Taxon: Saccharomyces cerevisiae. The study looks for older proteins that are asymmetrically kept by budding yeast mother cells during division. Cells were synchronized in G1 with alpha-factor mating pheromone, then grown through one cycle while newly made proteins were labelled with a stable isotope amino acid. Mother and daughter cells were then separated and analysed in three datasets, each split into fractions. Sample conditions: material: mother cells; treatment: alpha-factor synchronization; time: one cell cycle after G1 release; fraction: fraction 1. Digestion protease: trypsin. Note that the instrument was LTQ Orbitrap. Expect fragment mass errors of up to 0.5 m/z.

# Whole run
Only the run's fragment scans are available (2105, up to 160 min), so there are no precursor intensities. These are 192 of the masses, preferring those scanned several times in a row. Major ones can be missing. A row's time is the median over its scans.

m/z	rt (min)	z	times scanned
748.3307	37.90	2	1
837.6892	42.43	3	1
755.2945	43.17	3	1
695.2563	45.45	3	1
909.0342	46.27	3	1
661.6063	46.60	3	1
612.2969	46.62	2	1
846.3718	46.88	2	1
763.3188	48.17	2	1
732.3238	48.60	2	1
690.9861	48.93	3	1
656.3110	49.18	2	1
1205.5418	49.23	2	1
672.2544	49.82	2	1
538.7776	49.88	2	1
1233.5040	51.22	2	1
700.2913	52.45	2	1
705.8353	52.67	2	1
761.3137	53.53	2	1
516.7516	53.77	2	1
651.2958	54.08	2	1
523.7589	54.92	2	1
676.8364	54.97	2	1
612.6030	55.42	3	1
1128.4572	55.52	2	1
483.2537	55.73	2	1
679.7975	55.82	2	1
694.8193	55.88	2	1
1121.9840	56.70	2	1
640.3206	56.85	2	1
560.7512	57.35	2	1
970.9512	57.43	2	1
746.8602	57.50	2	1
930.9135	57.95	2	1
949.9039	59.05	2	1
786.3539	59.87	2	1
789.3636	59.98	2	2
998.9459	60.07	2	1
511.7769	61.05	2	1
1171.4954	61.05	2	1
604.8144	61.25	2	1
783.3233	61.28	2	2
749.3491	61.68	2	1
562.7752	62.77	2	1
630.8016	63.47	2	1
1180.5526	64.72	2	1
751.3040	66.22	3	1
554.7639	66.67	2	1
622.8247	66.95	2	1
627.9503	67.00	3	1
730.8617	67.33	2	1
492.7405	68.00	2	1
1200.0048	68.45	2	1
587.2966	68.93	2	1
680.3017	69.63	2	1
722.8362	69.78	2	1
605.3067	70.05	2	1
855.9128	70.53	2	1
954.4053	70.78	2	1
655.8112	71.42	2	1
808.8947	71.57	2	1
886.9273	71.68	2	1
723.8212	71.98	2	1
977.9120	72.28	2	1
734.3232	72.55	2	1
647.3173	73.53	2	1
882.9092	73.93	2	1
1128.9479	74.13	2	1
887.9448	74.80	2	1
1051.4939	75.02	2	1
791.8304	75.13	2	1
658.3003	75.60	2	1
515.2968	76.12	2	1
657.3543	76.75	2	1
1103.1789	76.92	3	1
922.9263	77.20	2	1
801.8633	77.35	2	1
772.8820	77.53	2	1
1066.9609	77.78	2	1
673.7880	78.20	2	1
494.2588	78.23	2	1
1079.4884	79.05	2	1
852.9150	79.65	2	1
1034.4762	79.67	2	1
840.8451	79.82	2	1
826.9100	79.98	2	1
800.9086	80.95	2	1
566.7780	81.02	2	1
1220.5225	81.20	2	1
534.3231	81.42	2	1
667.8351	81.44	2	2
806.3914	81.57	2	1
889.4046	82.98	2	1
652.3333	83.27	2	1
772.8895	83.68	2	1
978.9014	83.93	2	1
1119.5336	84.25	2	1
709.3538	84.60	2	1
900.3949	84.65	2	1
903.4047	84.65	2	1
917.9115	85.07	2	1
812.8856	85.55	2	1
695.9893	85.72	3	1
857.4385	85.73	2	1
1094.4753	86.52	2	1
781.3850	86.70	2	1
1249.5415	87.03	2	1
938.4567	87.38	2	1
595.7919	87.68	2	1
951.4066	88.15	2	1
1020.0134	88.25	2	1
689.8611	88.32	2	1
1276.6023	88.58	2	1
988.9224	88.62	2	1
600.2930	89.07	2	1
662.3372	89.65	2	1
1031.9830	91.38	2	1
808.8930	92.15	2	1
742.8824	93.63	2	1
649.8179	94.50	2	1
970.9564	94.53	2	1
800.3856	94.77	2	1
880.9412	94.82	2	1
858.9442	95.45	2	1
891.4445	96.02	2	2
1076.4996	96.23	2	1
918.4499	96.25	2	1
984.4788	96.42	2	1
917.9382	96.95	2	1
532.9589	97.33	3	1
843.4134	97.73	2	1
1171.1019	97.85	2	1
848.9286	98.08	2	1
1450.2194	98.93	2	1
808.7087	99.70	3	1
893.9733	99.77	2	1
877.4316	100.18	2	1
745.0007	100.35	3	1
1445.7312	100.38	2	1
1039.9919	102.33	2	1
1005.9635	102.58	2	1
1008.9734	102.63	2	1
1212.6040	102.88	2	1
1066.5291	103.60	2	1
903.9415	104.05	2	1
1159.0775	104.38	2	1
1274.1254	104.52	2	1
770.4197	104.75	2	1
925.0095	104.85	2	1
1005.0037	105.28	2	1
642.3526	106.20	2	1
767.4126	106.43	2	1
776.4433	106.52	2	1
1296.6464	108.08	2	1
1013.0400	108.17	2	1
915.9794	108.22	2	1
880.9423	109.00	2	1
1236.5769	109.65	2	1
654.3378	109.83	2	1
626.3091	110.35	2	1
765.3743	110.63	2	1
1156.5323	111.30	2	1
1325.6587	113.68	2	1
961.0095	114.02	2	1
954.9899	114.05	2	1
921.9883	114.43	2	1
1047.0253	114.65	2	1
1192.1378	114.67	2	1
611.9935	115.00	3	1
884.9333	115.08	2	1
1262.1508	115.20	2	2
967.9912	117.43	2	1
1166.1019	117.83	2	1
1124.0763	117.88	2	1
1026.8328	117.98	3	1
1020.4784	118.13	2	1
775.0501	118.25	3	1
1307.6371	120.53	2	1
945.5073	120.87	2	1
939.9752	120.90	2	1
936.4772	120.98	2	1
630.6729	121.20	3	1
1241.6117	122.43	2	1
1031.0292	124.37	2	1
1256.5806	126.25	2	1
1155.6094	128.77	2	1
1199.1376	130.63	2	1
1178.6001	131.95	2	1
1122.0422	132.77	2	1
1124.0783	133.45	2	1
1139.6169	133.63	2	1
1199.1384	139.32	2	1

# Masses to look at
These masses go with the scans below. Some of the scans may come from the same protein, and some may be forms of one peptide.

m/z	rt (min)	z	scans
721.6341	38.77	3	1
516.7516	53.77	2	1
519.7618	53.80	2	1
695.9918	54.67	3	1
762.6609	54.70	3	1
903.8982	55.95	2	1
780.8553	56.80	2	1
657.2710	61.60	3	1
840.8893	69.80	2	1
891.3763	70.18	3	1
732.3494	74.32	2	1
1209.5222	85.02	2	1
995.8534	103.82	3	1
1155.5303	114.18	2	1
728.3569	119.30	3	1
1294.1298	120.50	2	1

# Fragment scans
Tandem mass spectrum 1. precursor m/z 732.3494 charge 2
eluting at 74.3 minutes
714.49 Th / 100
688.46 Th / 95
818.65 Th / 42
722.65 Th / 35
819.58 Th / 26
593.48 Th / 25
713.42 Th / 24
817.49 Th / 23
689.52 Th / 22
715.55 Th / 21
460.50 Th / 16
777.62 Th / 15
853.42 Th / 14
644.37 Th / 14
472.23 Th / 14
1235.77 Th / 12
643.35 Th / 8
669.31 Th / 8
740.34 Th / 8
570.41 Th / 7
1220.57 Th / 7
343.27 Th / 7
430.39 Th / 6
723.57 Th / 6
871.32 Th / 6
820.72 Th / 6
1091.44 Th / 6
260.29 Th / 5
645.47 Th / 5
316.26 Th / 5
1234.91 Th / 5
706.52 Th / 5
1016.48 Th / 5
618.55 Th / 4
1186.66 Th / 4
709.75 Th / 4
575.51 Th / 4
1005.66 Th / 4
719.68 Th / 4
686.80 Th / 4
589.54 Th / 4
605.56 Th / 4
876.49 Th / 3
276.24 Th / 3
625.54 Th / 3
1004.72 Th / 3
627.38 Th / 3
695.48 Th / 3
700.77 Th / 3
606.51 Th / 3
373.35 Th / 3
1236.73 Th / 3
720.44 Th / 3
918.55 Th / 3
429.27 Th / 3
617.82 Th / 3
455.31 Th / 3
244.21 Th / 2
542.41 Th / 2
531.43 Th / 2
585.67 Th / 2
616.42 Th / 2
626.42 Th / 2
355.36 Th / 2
Fragment matches: y(2)+ at 244.21, y(3)+ at 373.35, y(4)+ at 430.39, y(5)+ at 593.48, y(6)+ at 706.52, y(7)+ at 777.62, y(8)+ at 876.49, b(11)+ at 1220.57, y(3)-H2O+ at 355.36, y(5)-H2O+ at 575.51, y(6)-H2O+ at 688.46, b(4)-H2O+ at 455.31, b(5)-H2O+ at 570.41, b(6)-H2O+ at 669.31, b(7)-H2O+ at 740.34, b(8)-H2O+ at 853.42, b(9)-H2O+ at 1016.48, y(6)-H2O+ iso1 at 689.52
Best hit: EIDDDVAIYGEPK
Estimated confidence: secure
Runners-up: nothing close
Protein: Vacuolar-sorting protein BRO1 (BRO1, P48582)

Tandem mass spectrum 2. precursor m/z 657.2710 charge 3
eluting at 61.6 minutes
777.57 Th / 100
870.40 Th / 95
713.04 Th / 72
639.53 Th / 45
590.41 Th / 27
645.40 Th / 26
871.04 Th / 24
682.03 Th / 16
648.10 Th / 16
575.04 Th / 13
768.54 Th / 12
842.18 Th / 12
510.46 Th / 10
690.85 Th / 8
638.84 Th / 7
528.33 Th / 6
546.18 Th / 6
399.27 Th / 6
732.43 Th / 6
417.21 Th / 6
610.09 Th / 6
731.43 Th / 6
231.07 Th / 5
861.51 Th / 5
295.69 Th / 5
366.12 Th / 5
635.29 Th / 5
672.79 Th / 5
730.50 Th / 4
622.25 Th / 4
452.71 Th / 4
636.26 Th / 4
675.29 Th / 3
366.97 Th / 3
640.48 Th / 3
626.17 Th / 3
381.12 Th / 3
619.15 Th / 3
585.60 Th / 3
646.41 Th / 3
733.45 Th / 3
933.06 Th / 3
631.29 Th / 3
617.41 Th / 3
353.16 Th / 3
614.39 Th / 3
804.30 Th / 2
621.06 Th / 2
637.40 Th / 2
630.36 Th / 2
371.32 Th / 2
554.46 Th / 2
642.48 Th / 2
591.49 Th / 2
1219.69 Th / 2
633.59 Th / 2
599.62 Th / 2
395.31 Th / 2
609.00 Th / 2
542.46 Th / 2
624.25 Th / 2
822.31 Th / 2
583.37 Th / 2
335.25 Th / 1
Fragment matches: y(6)+ at 590.41, y(6)++ at 295.69, y(9)++ at 452.71, y(10)++ at 510.46, y(11)++ at 575.04, y(12)++ at 639.53, y(13)++ at 713.04, y(14)++ at 777.57, y(15)++ at 842.18, y(16)++ at 870.40, b(2)+ at 231.07, b(4)+ at 417.21, b(5)+ at 546.18, b(7)+ at 822.31, b(12)++ at 690.85, y(14)-H2O++ at 768.54, b(6)-H2O+ at 675.29, b(7)-H2O+ at 804.30, b(12)-H2O++ at 682.03, y(6)+ iso1 at 591.49
Best hit: DDGEEFEEDDKAPSMGAK
Estimated confidence: secure
Runners-up: nothing close
Protein: Putative proline--tRNA ligase YHR020W (YHR020W, P38708)

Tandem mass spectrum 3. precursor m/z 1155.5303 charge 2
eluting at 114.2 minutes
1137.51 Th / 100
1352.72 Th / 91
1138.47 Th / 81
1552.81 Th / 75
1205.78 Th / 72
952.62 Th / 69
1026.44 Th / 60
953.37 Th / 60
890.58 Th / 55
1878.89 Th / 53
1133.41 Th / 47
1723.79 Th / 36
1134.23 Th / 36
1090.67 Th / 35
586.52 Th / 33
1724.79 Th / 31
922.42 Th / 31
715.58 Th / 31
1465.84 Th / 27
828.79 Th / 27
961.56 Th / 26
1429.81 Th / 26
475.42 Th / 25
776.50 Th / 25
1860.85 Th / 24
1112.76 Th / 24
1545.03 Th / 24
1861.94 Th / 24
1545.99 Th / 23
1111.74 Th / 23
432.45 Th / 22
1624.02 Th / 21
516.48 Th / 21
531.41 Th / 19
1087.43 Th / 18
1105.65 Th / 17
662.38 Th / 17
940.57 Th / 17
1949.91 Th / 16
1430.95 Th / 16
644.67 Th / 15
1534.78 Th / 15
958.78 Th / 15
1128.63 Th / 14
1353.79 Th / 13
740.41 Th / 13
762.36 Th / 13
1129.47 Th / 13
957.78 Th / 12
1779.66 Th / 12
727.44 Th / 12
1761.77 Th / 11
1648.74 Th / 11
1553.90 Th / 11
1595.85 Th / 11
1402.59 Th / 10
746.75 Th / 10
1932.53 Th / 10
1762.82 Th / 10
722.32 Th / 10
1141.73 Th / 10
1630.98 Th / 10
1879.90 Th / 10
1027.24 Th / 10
Fragment matches: y(4)+ at 432.45, y(5)+ at 531.41, y(6)+ at 662.38, y(7)+ at 776.50, y(8)+ at 890.58, y(9)+ at 961.56, y(10)+ at 1090.67, y(11)+ at 1205.78, y(12)+ at 1352.72, y(13)+ at 1465.84, y(14)+ at 1552.81, b(5)+ at 586.52, b(9)+ at 958.78, b(10)+ at 1105.65, b(14)+ at 1534.78, b(15)+ at 1648.74, b(17)+ at 1878.89, b(18)+ at 1949.91, b(7)-H2O+ at 740.41, b(9)-H2O+ at 940.57, y(12)+ iso1 at 1353.79, y(14)+ iso1 at 1553.90, b(17)+ iso1 at 1879.90
Best hit: EVEDLTASLFDEANNMVADAR
Estimated confidence: secure
Runners-up: nothing close
Protein: Rab guanine nucleotide exchange factor SEC2 (SEC2, P17065)

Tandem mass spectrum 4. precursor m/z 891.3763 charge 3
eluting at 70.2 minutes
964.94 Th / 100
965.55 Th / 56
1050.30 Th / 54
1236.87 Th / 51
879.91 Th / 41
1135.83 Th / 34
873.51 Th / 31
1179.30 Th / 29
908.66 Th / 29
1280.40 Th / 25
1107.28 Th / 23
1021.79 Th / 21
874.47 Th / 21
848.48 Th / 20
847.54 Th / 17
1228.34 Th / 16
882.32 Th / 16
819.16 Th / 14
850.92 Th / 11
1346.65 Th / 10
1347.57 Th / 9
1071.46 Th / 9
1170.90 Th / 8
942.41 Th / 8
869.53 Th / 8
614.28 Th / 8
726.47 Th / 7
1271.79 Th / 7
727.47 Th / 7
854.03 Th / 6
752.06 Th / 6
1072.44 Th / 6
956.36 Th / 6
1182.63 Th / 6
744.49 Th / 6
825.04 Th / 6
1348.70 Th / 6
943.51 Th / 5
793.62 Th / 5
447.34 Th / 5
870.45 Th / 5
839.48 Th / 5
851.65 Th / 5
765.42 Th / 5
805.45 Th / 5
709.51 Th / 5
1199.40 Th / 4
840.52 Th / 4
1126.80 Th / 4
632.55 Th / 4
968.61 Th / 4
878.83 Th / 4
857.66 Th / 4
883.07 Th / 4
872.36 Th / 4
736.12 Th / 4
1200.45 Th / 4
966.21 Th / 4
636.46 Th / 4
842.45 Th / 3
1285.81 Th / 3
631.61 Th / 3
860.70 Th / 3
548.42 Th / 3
Fragment matches: y(3)+ at 447.34, y(4)+ at 548.42, y(6)+ at 805.45, y(7)+ at 968.61, y(13)++ at 850.92, y(14)++ at 908.66, y(15)++ at 964.94, y(16)++ at 1021.79, y(17)++ at 1050.30, y(18)++ at 1107.28, y(19)++ at 1135.83, y(20)++ at 1179.30, y(21)++ at 1236.87, y(22)++ at 1280.40, b(8)+ at 744.49, b(9)-H2O+ at 839.48
Best hit: ISDSGNGIIDDDDEEEYQETHYK
Estimated confidence: secure
Runners-up: nothing close
Protein: Man(5)GlcNAc(2)-PP-dolichol translocation protein RFT1 (RFT1, P38206)

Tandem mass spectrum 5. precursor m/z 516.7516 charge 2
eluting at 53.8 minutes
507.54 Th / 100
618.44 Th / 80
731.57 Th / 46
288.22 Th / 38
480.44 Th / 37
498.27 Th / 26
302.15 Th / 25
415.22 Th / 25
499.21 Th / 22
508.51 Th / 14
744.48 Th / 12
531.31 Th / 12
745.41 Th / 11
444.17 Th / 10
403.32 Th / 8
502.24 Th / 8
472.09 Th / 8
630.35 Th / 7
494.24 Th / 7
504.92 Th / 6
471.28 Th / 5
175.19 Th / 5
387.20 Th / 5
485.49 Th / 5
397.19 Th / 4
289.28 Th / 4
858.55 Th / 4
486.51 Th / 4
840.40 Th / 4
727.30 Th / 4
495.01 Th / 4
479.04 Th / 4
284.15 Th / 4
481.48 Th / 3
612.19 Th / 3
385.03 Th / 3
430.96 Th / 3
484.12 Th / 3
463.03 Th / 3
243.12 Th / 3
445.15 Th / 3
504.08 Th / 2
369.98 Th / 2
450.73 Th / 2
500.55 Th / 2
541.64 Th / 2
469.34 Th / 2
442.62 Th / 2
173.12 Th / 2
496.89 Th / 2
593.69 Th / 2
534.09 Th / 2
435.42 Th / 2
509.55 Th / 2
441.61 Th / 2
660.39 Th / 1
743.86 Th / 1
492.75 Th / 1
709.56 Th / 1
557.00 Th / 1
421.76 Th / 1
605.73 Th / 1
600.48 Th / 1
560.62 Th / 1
Fragment matches: y(1)+ at 175.19, y(2)+ at 288.22, y(3)+ at 403.32, y(4)+ at 531.31, y(5)+ at 618.44, y(6)+ at 731.57, b(3)+ at 302.15, b(4)+ at 415.22, b(5)+ at 502.24, b(6)+ at 630.35, b(7)+ at 745.41, b(8)+ at 858.55, b(3)-H2O+ at 284.15, b(4)-H2O+ at 397.19, b(7)-H2O+ at 727.30, b(8)-H2O+ at 840.40, precursor-H2O++ at 507.54
Best hit: DGEISQDLR
Estimated confidence: secure
Runners-up: nothing close
Protein: Bifunctional purine biosynthesis protein ADE16 (ADE16, P54113)

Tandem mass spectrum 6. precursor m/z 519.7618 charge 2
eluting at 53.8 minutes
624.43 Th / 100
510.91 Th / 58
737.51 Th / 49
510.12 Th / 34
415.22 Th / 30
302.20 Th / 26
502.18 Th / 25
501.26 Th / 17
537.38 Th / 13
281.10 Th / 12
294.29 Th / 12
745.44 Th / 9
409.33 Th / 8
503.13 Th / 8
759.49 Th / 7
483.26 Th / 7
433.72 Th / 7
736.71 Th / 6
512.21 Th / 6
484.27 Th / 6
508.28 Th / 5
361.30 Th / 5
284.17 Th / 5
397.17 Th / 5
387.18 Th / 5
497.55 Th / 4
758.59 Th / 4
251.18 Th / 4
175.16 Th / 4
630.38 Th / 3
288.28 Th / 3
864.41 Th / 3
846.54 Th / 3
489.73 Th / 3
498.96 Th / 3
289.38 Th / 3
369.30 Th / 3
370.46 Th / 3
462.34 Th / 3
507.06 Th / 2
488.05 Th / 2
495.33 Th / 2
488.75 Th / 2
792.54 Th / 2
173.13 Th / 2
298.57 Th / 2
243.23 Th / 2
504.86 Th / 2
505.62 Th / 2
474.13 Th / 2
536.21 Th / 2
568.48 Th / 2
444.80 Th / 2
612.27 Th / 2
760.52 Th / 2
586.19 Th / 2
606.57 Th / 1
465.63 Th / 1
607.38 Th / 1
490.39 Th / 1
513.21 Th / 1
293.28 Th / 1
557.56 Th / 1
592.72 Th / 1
Against scan 5, the neutral mass is about 6.02 Da heavier. Recurring here: scan 5's b(3)+, b(4)+, b(5)+, b(6)+ and b(7)+. Moved by the same mass: that scan's y(2)+ to 294.29, y(3)+ to 409.33, y(4)+ to 537.38, y(5)+ to 624.43, y(6)+ to 737.51.
Fragment matches: y(2)+ at 294.29, y(3)+ at 409.33, y(4)+ at 537.38, y(5)+ at 624.43, y(6)+ at 737.51, y(6)++ at 369.30, y(8)++ at 462.34, b(2)+ at 173.13, b(3)+ at 302.20, b(4)+ at 415.22, b(5)+ at 502.18, b(6)+ at 630.38, b(7)+ at 745.44, b(3)-H2O+ at 284.17, b(4)-H2O+ at 397.17, precursor-H2O++ at 510.91, b(5)+ iso1 at 503.13
Best hit: DGEISQDLR[Label:13C(6)]
Estimated confidence: secure
Runners-up: nothing close
Protein: Bifunctional purine biosynthesis protein ADE16 (ADE16, P54113)

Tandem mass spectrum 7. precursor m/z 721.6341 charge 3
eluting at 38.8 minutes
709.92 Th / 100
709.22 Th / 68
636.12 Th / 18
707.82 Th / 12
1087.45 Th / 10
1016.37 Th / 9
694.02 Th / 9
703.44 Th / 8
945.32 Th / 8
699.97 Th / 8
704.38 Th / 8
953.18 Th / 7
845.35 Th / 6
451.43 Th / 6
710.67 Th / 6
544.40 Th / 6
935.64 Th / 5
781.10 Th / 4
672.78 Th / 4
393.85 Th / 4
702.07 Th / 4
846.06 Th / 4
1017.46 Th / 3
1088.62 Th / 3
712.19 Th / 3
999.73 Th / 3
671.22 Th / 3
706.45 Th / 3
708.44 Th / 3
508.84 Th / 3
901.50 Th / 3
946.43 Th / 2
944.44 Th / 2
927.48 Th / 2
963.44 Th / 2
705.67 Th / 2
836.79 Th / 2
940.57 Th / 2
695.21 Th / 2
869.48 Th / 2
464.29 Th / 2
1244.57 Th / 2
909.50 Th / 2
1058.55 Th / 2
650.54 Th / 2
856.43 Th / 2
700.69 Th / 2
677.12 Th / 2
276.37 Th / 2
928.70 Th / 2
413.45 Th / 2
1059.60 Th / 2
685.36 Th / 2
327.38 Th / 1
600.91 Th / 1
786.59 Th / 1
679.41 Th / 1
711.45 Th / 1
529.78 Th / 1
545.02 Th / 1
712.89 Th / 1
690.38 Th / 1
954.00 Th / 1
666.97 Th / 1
Fragment matches: y(5)+ at 671.22, y(6)++ at 393.85, y(7)+ at 901.50, y(8)+ at 1016.37, y(8)++ at 508.84, y(9)+ at 1087.45, y(9)++ at 544.40, y(14)++ at 781.10, y(15)++ at 845.35, y(17)++ at 953.18, b(9)+ at 963.44, b(9)-H2O+ at 945.32, b(9)-H2O+ iso1 at 946.43, y(9)+ iso1 at 1088.62
Best hit: EESKEDSSAIADDDEEHKE
Estimated confidence: secure
Runners-up: nothing close
Protein: La protein homolog (LHP1, P33399)

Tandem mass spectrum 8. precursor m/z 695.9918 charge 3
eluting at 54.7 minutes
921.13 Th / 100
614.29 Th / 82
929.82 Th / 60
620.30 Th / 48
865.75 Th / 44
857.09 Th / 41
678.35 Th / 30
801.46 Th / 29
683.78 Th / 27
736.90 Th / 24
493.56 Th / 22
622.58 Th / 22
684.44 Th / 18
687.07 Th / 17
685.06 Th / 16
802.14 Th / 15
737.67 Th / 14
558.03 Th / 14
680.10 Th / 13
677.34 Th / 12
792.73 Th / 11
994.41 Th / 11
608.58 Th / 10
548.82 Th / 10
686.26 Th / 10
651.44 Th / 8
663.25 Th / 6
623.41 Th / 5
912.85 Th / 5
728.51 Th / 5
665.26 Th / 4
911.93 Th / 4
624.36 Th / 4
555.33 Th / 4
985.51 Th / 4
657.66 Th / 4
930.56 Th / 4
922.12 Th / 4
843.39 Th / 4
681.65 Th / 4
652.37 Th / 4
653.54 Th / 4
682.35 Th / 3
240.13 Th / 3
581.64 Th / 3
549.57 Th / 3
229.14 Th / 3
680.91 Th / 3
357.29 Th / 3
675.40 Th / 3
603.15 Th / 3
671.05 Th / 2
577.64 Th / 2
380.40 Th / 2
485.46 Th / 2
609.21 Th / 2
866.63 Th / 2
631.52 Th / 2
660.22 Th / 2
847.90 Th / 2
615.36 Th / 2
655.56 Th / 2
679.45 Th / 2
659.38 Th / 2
Fragment matches: y(5)+ at 631.52, y(8)+ at 985.51, y(8)++ at 493.56, y(9)++ at 558.03, y(10)++ at 622.58, y(11)++ at 680.10, y(12)++ at 736.90, y(13)++ at 801.46, y(14)++ at 865.75, y(15)++ at 929.82, y(15)+++ at 620.30, y(16)++ at 994.41, b(2)+ at 229.14, b(3)+ at 357.29, b(5)+ at 614.29, y(9)-H2O++ at 548.82, b(5)+ iso1 at 615.36
Best hit: VEQQENDEEPEKDDIIR
Estimated confidence: secure
Runners-up: nothing close
Protein: Silent chromatin protein ESC1 (ESC1, Q03661)

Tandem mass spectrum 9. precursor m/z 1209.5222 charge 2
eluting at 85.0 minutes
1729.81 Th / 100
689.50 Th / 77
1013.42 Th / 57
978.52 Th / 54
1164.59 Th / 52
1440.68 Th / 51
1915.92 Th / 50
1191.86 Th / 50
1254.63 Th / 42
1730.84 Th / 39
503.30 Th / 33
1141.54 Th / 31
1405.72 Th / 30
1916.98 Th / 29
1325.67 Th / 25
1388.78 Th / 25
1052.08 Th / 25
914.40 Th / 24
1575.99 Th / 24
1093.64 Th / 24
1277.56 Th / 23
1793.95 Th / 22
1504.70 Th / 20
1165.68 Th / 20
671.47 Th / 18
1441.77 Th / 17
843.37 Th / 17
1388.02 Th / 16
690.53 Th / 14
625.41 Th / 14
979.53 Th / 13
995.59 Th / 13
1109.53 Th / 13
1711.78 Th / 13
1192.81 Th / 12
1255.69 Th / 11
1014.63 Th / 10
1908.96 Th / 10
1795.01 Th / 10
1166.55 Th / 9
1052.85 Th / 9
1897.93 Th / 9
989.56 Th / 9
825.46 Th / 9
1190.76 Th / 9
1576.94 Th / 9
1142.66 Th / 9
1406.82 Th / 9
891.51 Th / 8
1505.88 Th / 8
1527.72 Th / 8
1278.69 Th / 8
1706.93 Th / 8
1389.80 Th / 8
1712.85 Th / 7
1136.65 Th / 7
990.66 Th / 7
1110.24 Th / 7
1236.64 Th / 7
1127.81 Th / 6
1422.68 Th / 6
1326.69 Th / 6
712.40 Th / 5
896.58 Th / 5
Fragment matches: y(4)+ at 503.30, y(5)+ at 689.50, y(7)+ at 891.51, y(8)+ at 978.52, y(9)+ at 1093.64, y(10)+ at 1164.59, y(11)+ at 1277.56, y(12)+ at 1405.72, y(13)+ at 1504.70, y(14)+ at 1575.99, y(15)+ at 1706.93, y(16)+ at 1793.95, y(17)+ at 1908.96, y(19)++ at 1052.08, y(20)++ at 1109.53, b(6)+ at 625.41, b(7)+ at 712.40, b(8)+ at 843.37, b(9)+ at 914.40, b(10)+ at 1013.42, b(11)+ at 1141.54, b(12)+ at 1254.63, b(13)+ at 1325.67, b(14)+ at 1440.68, b(15)+ at 1527.72, b(17)+ at 1729.81, b(18)+ at 1915.92, b(21)++ at 1136.65, y(5)-H2O+ at 671.47, y(12)-NH3+ at 1388.78, b(8)-H2O+ at 825.46, b(9)-H2O+ at 896.58, b(10)-H2O+ at 995.59, b(12)-H2O+ at 1236.64, b(14)-H2O+ at 1422.68, b(17)-H2O+ at 1711.78, b(18)-H2O+ at 1897.93, y(5)+ iso1 at 690.53, y(8)+ iso1 at 979.53, b(11)+ iso1 at 1142.66, y(10)+ iso1 at 1165.68, b(12)+ iso1 at 1255.69, y(11)+ iso1 at 1278.69, b(13)+ iso1 at 1326.69, y(12)-NH3+ iso1 at 1389.80, y(12)+ iso1 at 1406.82, b(14)+ iso1 at 1441.77, y(13)+ iso1 at 1505.88, y(14)+ iso1 at 1576.94, b(17)+ iso1 at 1730.84, y(16)+ iso1 at 1795.01, b(18)+ iso1 at 1916.98
Best hit: AEDGHDSMAVQIADSSDWPQMK
Estimated confidence: secure
Runners-up: nothing close
Protein: Diphosphomevalonate decarboxylase (MVD1, P32377)

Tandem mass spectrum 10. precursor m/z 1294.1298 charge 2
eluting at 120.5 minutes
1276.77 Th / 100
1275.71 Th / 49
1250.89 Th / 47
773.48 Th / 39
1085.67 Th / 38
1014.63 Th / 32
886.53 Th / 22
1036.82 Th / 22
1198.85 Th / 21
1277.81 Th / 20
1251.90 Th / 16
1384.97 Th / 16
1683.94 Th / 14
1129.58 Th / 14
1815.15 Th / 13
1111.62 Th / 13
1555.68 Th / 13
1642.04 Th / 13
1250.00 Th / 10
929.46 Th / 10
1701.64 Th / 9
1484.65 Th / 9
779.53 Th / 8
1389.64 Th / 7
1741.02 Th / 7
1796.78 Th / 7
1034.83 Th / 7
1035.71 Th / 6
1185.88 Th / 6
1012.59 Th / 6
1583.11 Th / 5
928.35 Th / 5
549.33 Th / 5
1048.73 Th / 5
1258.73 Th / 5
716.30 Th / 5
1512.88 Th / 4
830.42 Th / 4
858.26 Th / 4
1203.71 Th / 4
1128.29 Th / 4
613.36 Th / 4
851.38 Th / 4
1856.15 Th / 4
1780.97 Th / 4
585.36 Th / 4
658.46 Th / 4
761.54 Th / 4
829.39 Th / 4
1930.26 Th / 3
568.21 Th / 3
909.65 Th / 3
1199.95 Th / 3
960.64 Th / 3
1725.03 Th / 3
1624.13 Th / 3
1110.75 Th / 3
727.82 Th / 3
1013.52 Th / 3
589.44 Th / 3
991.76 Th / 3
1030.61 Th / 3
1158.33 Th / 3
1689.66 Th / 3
Fragment matches: y(6)+ at 658.46, y(7)+ at 773.48, y(8)+ at 886.53, y(9)+ at 1014.63, y(10)+ at 1085.67, y(11)+ at 1198.85, y(12)+ at 1384.97, y(13)+ at 1512.88, y(14)+ at 1642.04, y(15)+ at 1741.02, y(16)+ at 1856.15, y(22)++ at 1258.73, b(11)+ at 1203.71, b(12)+ at 1389.64, b(15)+ at 1701.64, b(6)-H2O+ at 613.36, b(8)-H2O+ at 829.39, b(8)-NH3+ at 830.42, b(9)-NH3+ at 929.46, b(13)-H2O+ at 1484.65, b(14)-H2O+ at 1555.68, b(15)-H2O+ at 1683.94, y(11)+ iso1 at 1199.95
Best hit: ATVDDETDVEQWLAQIDQNIGVK
Estimated confidence: secure
Runners-up: nothing close
Protein: Pre-tRNA-processing protein PTA1 (PTA1, Q01329)

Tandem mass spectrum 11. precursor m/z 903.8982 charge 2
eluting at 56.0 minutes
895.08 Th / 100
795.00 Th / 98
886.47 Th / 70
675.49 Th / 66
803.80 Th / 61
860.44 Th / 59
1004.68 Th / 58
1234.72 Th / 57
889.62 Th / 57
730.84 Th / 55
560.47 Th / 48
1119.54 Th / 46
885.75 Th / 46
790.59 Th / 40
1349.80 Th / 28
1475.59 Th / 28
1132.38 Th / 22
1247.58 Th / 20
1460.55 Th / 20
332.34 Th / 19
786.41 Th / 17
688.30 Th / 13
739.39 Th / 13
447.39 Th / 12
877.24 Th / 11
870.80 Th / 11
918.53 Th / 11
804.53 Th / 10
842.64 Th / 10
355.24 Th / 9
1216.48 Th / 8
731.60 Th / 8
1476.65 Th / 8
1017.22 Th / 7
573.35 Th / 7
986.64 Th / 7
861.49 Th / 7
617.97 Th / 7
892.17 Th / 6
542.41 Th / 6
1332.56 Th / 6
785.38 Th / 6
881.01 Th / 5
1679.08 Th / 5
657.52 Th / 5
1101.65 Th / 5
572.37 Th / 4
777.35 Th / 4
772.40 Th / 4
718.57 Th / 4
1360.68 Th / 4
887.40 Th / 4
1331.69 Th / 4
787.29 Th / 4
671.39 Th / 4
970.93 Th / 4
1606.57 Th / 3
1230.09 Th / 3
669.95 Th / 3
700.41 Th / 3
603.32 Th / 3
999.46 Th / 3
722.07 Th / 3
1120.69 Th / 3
Fragment matches: y(3)+ at 332.34, y(4)+ at 447.39, y(5)+ at 560.47, y(6)+ at 675.49, y(7)+ at 790.59, y(8)+ at 889.62, y(9)+ at 1004.68, y(10)+ at 1119.54, y(11)+ at 1234.72, y(11)++ at 617.97, y(12)+ at 1349.80, y(13)++ at 739.39, y(15)++ at 860.44, b(5)+ at 573.35, b(6)+ at 688.30, b(8)+ at 918.53, b(10)+ at 1132.38, b(11)+ at 1247.58, b(12)+ at 1360.68, b(13)+ at 1475.59, y(5)-H2O+ at 542.41, y(6)-H2O+ at 657.52, y(7)-H2O+ at 772.40, y(9)-H2O+ at 986.64, y(10)-H2O+ at 1101.65, y(12)-H2O+ at 1331.69, b(6)-NH3+ at 671.39, b(7)-H2O+ at 785.38, b(7)-NH3+ at 786.41, b(9)-H2O+ at 999.46, y(14)++ or b(7)+ at 803.80, precursor-H2O++ at 895.08, b(7)-NH3+ iso1 at 787.29, y(10)+ iso1 at 1120.69, b(13)+ iso1 at 1476.65
Best hit: SIEQDDDDVDDIDGKK
Estimated confidence: secure
Runners-up: nothing close
Protein: Protein CMS1 (CMS1, Q07897)

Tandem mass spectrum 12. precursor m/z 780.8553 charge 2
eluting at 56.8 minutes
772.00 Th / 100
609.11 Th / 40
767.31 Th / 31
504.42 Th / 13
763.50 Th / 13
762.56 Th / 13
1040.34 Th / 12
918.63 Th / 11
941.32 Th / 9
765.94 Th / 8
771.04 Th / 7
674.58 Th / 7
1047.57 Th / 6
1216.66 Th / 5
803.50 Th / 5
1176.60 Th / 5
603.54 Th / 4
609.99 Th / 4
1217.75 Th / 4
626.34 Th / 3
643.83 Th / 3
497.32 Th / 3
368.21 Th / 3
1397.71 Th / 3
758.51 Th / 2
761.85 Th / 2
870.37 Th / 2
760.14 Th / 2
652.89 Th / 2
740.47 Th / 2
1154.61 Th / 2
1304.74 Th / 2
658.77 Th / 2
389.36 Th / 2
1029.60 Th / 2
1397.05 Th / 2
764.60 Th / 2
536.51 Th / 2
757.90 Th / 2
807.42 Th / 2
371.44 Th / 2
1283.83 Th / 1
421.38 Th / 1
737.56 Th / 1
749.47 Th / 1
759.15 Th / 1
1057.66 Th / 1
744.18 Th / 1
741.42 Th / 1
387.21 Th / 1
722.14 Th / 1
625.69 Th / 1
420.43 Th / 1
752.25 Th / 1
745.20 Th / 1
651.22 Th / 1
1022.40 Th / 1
Fragment matches: y(4)+ at 504.42, y(5)+ at 603.54, y(6)+ at 674.58, y(7)+ at 803.50, y(8)+ at 918.63, y(9)+ at 1047.57, y(10)+ at 1176.60, y(11)+ at 1304.74, y(11)++ at 652.89, b(6)+ at 758.51, b(3)-NH3+ at 368.21, b(4)-NH3+ at 497.32, b(5)-NH3+ at 626.34, b(6)-H2O+ at 740.47, b(7)-NH3+ at 870.37, b(8)-NH3+ at 941.32, b(9)-NH3+ at 1040.34, b(10)-H2O+ at 1154.61, b(12)-NH3+ at 1397.71, precursor-H2O++ at 772.00
Best hit: QQQEEDEAVDEIK
Estimated confidence: secure
Runners-up: nothing close
Protein: Protein transport protein SEC9 (SEC9, P40357)

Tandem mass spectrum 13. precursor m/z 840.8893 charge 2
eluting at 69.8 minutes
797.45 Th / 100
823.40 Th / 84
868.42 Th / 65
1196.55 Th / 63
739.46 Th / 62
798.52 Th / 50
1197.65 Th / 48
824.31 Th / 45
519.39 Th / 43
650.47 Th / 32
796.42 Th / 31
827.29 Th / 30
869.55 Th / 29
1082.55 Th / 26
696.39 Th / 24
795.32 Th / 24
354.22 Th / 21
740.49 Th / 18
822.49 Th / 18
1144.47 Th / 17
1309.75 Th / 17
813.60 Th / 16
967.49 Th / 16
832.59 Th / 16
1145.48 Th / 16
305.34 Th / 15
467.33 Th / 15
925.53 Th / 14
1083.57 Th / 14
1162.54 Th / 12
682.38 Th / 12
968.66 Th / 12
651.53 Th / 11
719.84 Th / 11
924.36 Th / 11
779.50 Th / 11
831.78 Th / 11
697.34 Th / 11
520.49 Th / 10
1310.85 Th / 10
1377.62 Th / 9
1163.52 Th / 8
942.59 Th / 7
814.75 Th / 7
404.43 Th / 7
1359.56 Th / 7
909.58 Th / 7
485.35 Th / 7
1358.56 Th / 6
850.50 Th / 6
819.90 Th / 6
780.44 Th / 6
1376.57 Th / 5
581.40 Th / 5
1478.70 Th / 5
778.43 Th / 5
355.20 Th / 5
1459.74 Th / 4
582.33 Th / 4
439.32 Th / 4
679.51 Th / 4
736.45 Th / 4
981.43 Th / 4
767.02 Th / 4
Fragment matches: y(3)+ at 305.34, y(4)+ at 404.43, y(5)+ at 519.39, y(6)+ at 682.38, y(7)+ at 739.46, y(8)+ at 868.42, y(9)+ at 967.49, y(10)+ at 1082.55, y(11)+ at 1196.55, y(12)+ at 1309.75, b(4)+ at 485.35, b(8)+ at 942.59, b(10)+ at 1162.54, b(12)+ at 1376.57, y(8)-H2O+ at 850.50, b(3)-H2O+ at 354.22, b(4)-H2O+ at 467.33, b(5)-H2O+ at 581.40, b(6)-H2O+ at 696.39, b(7)-NH3+ at 796.42, b(8)-NH3+ at 925.53, b(9)-H2O+ at 981.43, b(10)-H2O+ at 1144.47, b(12)-H2O+ at 1358.56, b(12)-NH3+ at 1359.56, b(13)-H2O+ at 1459.74, precursor-H2O++ at 831.78, y(5)+ iso1 at 520.49, y(7)+ iso1 at 740.49, y(8)+ iso1 at 869.55, y(9)+ iso1 at 968.66, y(10)+ iso1 at 1083.57, b(10)-H2O+ iso1 at 1145.48, b(10)+ iso1 at 1163.52, y(11)+ iso1 at 1197.65, y(12)+ iso1 at 1310.85
Best hit: ENQINDVEGYDVTGK
Estimated confidence: secure
Runners-up: nothing close
Protein: Silent chromatin protein ESC1 (ESC1, Q03661)

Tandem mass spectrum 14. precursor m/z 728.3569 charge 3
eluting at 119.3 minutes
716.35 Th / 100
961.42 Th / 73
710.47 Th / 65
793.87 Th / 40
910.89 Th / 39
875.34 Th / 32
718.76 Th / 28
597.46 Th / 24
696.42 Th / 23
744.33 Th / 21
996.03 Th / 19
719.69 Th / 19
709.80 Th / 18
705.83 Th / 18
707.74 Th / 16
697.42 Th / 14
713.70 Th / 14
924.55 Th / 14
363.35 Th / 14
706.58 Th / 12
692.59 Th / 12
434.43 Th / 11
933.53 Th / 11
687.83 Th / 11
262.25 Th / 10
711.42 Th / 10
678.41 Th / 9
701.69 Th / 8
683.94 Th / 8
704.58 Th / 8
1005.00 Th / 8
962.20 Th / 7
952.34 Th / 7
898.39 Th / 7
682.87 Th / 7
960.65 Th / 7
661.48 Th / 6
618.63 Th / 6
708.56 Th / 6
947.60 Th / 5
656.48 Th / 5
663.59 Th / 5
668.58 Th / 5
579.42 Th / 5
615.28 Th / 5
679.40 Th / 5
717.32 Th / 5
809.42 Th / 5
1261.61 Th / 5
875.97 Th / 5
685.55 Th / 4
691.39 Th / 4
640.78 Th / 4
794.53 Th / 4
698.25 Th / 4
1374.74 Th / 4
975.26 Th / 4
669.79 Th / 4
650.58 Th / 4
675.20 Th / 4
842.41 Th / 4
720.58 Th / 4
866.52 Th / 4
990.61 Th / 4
Fragment matches: y(2)+ at 262.25, y(3)+ at 363.35, y(4)+ at 434.43, y(5)+ at 597.46, y(6)+ at 696.42, y(17)++ at 933.53, b(12)+ at 1261.61, b(13)+ at 1374.74, b(13)++ at 687.83, b(14)++ at 744.33, b(15)++ at 793.87, b(16)++ at 875.34, b(17)++ at 910.89, b(18)++ at 961.42, b(19)++ at 1005.00, y(5)-H2O+ at 579.42, y(6)-H2O+ at 678.41, y(13)-H2O++ at 710.47, y(17)-H2O++ at 924.55, y(18)-H2O++ at 975.26, b(16)-H2O++ at 866.52, b(19)-H2O++ at 996.03, y(6)-H2O+ iso1 at 679.40
Best hit: DTTPLM[Oxidation]ADDVADLIVYATSR
Estimated confidence: secure
Runners-up: nothing close
Protein: NADP-dependent 3-hydroxy acid dehydrogenase (YMR226C, Q05016)

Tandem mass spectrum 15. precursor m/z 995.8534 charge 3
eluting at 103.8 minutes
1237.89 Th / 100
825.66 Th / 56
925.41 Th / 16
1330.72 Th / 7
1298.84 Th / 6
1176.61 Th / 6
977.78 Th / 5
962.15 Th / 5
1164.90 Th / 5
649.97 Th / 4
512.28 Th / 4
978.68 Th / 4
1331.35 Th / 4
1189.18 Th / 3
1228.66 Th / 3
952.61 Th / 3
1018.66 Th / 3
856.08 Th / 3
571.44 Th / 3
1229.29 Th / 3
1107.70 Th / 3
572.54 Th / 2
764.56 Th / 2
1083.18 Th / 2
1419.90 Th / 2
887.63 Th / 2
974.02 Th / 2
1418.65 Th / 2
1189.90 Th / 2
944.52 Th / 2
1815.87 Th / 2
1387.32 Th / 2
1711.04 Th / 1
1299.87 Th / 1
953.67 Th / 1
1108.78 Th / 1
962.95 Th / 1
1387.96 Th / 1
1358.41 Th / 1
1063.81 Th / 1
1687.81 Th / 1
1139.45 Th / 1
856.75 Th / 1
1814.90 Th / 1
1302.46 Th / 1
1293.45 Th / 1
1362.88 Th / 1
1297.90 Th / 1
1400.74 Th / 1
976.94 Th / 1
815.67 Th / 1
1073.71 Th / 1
Fragment matches: y(11)+ at 1298.84, y(11)++ at 649.97, y(15)++ at 856.08, y(17)++ at 962.15, y(18)++ at 1018.66, y(19)++ at 1083.18, y(21)++ at 1189.18, y(22)++ at 1237.89, y(22)+++ at 825.66, y(24)++ at 1330.72, y(24)+++ at 887.63, y(25)+++ at 925.41, b(5)+ at 512.28, b(16)+ at 1687.81, b(22)++ at 1176.61, y(22)-H2O++ at 1228.66, y(11)+ iso1 at 1299.87
Best hit: VLIGEPPDELPDPLSDPKPEVIEMIDK
Estimated confidence: secure
Runners-up: nothing close
Protein: Histone deacetylase HDA1 (HDA1, P53973)

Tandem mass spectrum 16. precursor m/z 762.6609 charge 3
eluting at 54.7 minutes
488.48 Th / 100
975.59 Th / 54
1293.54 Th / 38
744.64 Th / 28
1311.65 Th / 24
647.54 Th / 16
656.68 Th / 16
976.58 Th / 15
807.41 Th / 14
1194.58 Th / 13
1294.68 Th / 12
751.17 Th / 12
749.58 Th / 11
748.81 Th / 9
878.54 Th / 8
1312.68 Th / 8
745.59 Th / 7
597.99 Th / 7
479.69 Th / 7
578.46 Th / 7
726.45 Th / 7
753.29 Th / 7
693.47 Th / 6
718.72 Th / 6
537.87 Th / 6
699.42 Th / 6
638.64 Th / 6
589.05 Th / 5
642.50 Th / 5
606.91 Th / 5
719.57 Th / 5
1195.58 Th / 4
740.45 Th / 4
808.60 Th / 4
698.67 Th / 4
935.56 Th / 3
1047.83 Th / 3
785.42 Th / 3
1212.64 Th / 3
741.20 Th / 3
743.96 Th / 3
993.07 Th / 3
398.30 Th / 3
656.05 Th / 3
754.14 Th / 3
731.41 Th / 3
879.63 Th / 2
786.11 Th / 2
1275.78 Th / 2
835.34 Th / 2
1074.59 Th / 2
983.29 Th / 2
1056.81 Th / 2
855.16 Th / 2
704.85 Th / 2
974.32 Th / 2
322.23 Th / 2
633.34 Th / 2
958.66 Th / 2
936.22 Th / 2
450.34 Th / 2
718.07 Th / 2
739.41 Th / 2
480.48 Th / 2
Fragment matches: y(3)+ at 450.34, y(4)+ at 578.46, y(5)+ at 693.47, y(6)+ at 807.41, y(7)+ at 878.54, y(8)+ at 975.59, y(8)++ at 488.48, y(9)+ at 1074.59, y(9)++ at 537.87, y(13)++ at 785.42, y(16)++ at 935.56, y(17)++ at 993.07, b(11)+ at 1212.64, b(11)++ at 606.91, b(12)+ at 1311.65, b(14)++ at 740.45, b(16)++ at 855.16, b(7)-H2O+ at 699.42, b(11)-H2O+ at 1194.58, b(12)-H2O+ at 1293.54, b(12)-H2O++ at 647.54, b(14)-H2O++ at 731.41, b(12)++ or y(17)-H2O+++ at 656.68, y(6)+ iso1 at 808.60, y(7)+ iso1 at 879.63, y(8)+ iso1 at 976.58, b(11)-H2O+ iso1 at 1195.58, b(12)-H2O+ iso1 at 1294.68, b(12)+ iso1 at 1312.68
Best hit: EGDDSNVNHEDVPANDQQFR
Estimated confidence: secure
Runners-up: nothing close
Protein: MAP-homologous protein 1 (MHP1, P43638)

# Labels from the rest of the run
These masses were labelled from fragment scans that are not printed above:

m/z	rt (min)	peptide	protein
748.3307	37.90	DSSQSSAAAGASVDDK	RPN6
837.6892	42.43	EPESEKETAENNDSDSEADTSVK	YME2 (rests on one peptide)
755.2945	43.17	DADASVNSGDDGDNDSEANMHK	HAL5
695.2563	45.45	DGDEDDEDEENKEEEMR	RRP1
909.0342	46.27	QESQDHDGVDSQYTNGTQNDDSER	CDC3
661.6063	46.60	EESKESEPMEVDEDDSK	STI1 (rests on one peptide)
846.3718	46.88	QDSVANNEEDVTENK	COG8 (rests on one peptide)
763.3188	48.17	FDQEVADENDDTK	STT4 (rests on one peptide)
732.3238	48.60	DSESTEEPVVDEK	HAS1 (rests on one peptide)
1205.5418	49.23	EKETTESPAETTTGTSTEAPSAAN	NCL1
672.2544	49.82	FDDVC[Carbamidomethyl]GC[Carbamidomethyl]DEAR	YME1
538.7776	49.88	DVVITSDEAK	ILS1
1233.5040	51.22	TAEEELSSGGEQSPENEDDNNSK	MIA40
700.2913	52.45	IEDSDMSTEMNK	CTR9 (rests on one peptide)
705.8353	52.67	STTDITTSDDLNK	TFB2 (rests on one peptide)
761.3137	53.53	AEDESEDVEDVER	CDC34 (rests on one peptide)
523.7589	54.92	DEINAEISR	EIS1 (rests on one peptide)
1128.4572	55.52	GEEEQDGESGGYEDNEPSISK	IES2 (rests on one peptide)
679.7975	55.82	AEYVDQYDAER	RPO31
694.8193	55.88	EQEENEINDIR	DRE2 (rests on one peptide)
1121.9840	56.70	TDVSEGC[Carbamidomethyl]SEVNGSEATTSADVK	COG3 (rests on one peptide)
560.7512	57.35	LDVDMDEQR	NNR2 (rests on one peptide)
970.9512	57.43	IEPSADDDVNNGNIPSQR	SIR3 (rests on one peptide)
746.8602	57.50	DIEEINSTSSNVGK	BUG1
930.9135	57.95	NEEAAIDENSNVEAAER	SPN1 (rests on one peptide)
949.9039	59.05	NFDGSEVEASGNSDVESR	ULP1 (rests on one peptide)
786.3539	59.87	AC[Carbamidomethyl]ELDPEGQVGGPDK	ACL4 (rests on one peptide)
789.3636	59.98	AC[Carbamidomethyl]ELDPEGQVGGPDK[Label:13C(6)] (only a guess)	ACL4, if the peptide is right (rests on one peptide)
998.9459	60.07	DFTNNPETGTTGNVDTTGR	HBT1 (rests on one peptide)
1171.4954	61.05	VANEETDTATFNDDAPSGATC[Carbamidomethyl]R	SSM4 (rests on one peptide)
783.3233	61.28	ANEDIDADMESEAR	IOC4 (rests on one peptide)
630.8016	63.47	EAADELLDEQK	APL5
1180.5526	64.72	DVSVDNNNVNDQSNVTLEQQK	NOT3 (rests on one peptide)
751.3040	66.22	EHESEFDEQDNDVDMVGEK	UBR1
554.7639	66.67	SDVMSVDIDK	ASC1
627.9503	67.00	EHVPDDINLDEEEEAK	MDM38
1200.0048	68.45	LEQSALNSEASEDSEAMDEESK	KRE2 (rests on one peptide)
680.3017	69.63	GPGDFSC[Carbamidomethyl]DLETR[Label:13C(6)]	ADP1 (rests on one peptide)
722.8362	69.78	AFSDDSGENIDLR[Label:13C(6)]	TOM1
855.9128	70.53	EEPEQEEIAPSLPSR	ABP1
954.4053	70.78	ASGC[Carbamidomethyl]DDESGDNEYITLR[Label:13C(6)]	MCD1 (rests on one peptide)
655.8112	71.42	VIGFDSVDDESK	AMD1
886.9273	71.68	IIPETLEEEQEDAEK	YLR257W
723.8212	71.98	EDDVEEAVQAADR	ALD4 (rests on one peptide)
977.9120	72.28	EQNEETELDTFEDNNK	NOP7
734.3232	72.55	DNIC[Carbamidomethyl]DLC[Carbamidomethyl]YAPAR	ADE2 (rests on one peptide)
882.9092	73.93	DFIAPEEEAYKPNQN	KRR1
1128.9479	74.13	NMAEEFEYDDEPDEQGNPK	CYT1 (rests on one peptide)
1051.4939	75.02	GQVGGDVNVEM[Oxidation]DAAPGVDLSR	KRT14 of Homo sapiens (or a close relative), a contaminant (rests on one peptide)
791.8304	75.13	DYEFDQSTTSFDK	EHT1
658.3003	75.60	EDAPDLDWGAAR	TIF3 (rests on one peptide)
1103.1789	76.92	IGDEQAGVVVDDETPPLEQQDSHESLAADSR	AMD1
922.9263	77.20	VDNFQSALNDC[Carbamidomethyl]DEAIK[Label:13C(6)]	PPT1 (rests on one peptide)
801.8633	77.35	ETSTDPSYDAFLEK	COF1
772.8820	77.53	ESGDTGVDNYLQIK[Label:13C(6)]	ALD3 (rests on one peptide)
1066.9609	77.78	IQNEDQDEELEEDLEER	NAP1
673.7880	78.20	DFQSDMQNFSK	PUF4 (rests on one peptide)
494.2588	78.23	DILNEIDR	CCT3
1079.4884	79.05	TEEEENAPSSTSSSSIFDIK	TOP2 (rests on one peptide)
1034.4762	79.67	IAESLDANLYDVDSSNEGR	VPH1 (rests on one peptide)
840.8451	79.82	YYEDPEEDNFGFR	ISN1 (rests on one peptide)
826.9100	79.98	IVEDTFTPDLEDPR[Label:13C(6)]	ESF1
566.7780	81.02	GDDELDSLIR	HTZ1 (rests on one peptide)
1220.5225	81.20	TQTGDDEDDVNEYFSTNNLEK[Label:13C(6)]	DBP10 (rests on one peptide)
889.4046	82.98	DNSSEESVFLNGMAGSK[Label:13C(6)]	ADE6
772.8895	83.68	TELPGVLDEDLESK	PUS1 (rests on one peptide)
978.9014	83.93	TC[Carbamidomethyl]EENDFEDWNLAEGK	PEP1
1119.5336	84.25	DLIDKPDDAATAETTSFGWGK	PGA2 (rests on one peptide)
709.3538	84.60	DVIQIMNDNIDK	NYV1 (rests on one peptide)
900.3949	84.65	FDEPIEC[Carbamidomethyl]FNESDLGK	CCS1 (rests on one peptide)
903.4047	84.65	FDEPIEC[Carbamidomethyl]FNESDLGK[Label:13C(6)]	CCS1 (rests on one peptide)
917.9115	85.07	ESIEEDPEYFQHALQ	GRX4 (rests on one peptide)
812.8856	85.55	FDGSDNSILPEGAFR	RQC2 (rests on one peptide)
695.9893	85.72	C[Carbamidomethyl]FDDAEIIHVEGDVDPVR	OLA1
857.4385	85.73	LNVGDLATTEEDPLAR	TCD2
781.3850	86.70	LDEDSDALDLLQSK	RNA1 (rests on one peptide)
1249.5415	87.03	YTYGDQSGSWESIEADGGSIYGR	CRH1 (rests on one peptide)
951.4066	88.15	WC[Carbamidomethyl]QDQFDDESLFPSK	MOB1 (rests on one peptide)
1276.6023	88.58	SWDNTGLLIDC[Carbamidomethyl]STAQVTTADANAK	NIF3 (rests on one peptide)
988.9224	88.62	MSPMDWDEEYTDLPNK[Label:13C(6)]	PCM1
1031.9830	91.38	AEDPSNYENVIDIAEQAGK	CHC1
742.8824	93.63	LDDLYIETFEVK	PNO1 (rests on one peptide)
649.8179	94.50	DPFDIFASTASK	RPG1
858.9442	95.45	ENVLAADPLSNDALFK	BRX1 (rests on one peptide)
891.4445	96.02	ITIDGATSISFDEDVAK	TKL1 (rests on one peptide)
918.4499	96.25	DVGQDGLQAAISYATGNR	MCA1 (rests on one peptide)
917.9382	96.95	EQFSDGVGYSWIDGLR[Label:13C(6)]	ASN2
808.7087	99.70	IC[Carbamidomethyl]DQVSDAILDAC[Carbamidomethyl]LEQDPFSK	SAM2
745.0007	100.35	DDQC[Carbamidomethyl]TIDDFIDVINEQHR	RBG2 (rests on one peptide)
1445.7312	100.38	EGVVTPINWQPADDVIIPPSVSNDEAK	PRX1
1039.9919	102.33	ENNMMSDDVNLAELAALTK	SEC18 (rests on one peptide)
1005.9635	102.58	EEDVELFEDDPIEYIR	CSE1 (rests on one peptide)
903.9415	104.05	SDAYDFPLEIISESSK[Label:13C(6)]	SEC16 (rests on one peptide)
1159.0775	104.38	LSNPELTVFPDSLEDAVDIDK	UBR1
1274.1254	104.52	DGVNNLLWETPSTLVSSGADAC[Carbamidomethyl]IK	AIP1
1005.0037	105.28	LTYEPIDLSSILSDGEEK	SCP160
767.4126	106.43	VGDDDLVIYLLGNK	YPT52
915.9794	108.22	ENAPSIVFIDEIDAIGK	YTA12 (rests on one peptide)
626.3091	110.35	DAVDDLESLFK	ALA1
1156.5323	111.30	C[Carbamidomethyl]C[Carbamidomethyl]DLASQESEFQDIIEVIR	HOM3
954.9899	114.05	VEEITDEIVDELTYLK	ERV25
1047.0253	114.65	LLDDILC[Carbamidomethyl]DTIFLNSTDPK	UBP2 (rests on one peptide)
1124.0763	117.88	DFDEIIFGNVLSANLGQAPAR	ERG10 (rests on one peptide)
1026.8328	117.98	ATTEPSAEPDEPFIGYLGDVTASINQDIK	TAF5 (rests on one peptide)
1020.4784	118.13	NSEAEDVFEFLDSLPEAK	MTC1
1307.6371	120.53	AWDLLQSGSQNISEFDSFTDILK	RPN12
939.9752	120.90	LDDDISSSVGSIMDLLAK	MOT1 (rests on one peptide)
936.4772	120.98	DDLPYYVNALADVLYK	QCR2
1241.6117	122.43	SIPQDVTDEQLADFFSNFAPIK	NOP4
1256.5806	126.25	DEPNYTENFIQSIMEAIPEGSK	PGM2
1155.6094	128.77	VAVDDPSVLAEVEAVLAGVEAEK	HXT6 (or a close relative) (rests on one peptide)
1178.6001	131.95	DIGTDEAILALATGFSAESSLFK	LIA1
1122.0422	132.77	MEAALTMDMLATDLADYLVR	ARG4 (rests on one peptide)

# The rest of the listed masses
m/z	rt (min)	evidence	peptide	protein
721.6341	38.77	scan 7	EESKEDSSAIADDDEEHKE	LHP1
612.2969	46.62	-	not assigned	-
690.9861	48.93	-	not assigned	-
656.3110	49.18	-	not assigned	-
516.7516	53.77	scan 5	DGEISQDLR	ADE16
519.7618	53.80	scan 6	DGEISQDLR[Label:13C(6)]	ADE16
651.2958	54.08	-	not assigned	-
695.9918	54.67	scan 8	VEQQENDEEPEKDDIIR	ESC1
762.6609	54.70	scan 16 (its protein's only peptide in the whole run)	EGDDSNVNHEDVPANDQQFR	MHP1 (rests on one peptide)
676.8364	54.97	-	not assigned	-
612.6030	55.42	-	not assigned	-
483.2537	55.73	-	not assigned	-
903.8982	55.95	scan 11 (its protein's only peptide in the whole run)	SIEQDDDDVDDIDGKK	CMS1 (rests on one peptide)
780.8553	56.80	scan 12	QQQEEDEAVDEIK	SEC9
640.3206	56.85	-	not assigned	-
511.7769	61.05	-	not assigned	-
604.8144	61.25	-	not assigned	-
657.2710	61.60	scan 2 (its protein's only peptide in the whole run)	DDGEEFEEDDKAPSMGAK	YHR020W (rests on one peptide)
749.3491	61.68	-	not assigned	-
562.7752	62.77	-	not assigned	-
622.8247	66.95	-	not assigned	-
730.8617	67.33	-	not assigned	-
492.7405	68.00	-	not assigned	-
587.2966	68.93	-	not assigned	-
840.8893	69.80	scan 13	ENQINDVEGYDVTGK	ESC1
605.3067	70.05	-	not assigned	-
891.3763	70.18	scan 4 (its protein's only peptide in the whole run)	ISDSGNGIIDDDDEEEYQETHYK	RFT1 (rests on one peptide)
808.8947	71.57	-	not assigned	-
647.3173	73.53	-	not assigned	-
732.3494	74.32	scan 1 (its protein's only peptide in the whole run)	EIDDDVAIYGEPK	BRO1 (rests on one peptide)
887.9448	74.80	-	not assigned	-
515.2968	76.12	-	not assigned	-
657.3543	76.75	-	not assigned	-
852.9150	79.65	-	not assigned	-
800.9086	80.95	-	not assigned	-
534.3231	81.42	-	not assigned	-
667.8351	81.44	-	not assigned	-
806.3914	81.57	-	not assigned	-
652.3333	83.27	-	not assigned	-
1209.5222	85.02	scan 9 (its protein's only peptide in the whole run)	AEDGHDSMAVQIADSSDWPQMK	MVD1 (rests on one peptide)
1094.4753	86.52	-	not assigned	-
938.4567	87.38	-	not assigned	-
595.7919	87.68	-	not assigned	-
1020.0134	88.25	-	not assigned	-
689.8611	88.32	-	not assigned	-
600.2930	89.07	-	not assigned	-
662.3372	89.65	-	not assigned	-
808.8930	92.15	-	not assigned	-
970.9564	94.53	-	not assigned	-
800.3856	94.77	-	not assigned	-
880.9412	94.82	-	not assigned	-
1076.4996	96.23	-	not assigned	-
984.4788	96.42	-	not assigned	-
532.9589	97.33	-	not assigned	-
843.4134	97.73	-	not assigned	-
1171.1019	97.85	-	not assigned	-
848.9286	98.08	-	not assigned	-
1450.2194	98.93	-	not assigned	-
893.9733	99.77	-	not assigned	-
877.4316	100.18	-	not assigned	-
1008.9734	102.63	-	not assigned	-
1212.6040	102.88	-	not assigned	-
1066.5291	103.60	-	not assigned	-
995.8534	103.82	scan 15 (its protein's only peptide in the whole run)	VLIGEPPDELPDPLSDPKPEVIEMIDK	HDA1 (rests on one peptide)
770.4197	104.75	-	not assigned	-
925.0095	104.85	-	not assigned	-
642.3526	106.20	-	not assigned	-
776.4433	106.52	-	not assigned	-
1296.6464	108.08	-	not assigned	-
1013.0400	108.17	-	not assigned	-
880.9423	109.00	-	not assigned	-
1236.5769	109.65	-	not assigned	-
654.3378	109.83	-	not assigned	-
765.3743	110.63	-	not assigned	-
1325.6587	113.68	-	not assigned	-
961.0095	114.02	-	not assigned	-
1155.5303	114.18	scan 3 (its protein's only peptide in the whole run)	EVEDLTASLFDEANNMVADAR	SEC2 (rests on one peptide)
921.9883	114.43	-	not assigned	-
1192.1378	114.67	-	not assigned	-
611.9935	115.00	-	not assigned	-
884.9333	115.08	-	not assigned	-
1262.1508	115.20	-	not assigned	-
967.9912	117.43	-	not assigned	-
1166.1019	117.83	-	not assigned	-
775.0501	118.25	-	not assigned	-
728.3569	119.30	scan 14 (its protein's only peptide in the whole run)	DTTPLM[Oxidation]ADDVADLIVYATSR	YMR226C (rests on one peptide)
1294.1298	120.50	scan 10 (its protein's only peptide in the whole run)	ATVDDETDVEQWLAQIDQNIGVK	PTA1 (rests on one peptide)
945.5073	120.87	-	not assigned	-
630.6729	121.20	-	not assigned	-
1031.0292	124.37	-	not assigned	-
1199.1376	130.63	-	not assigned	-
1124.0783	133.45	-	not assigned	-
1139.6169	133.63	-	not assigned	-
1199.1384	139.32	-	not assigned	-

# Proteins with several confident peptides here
- Scans 8 and 13: 2 peptides of Silent chromatin protein ESC1 (ESC1, Q03661). These scans cover residues 459-475 and 508-522 of its 1658 residues.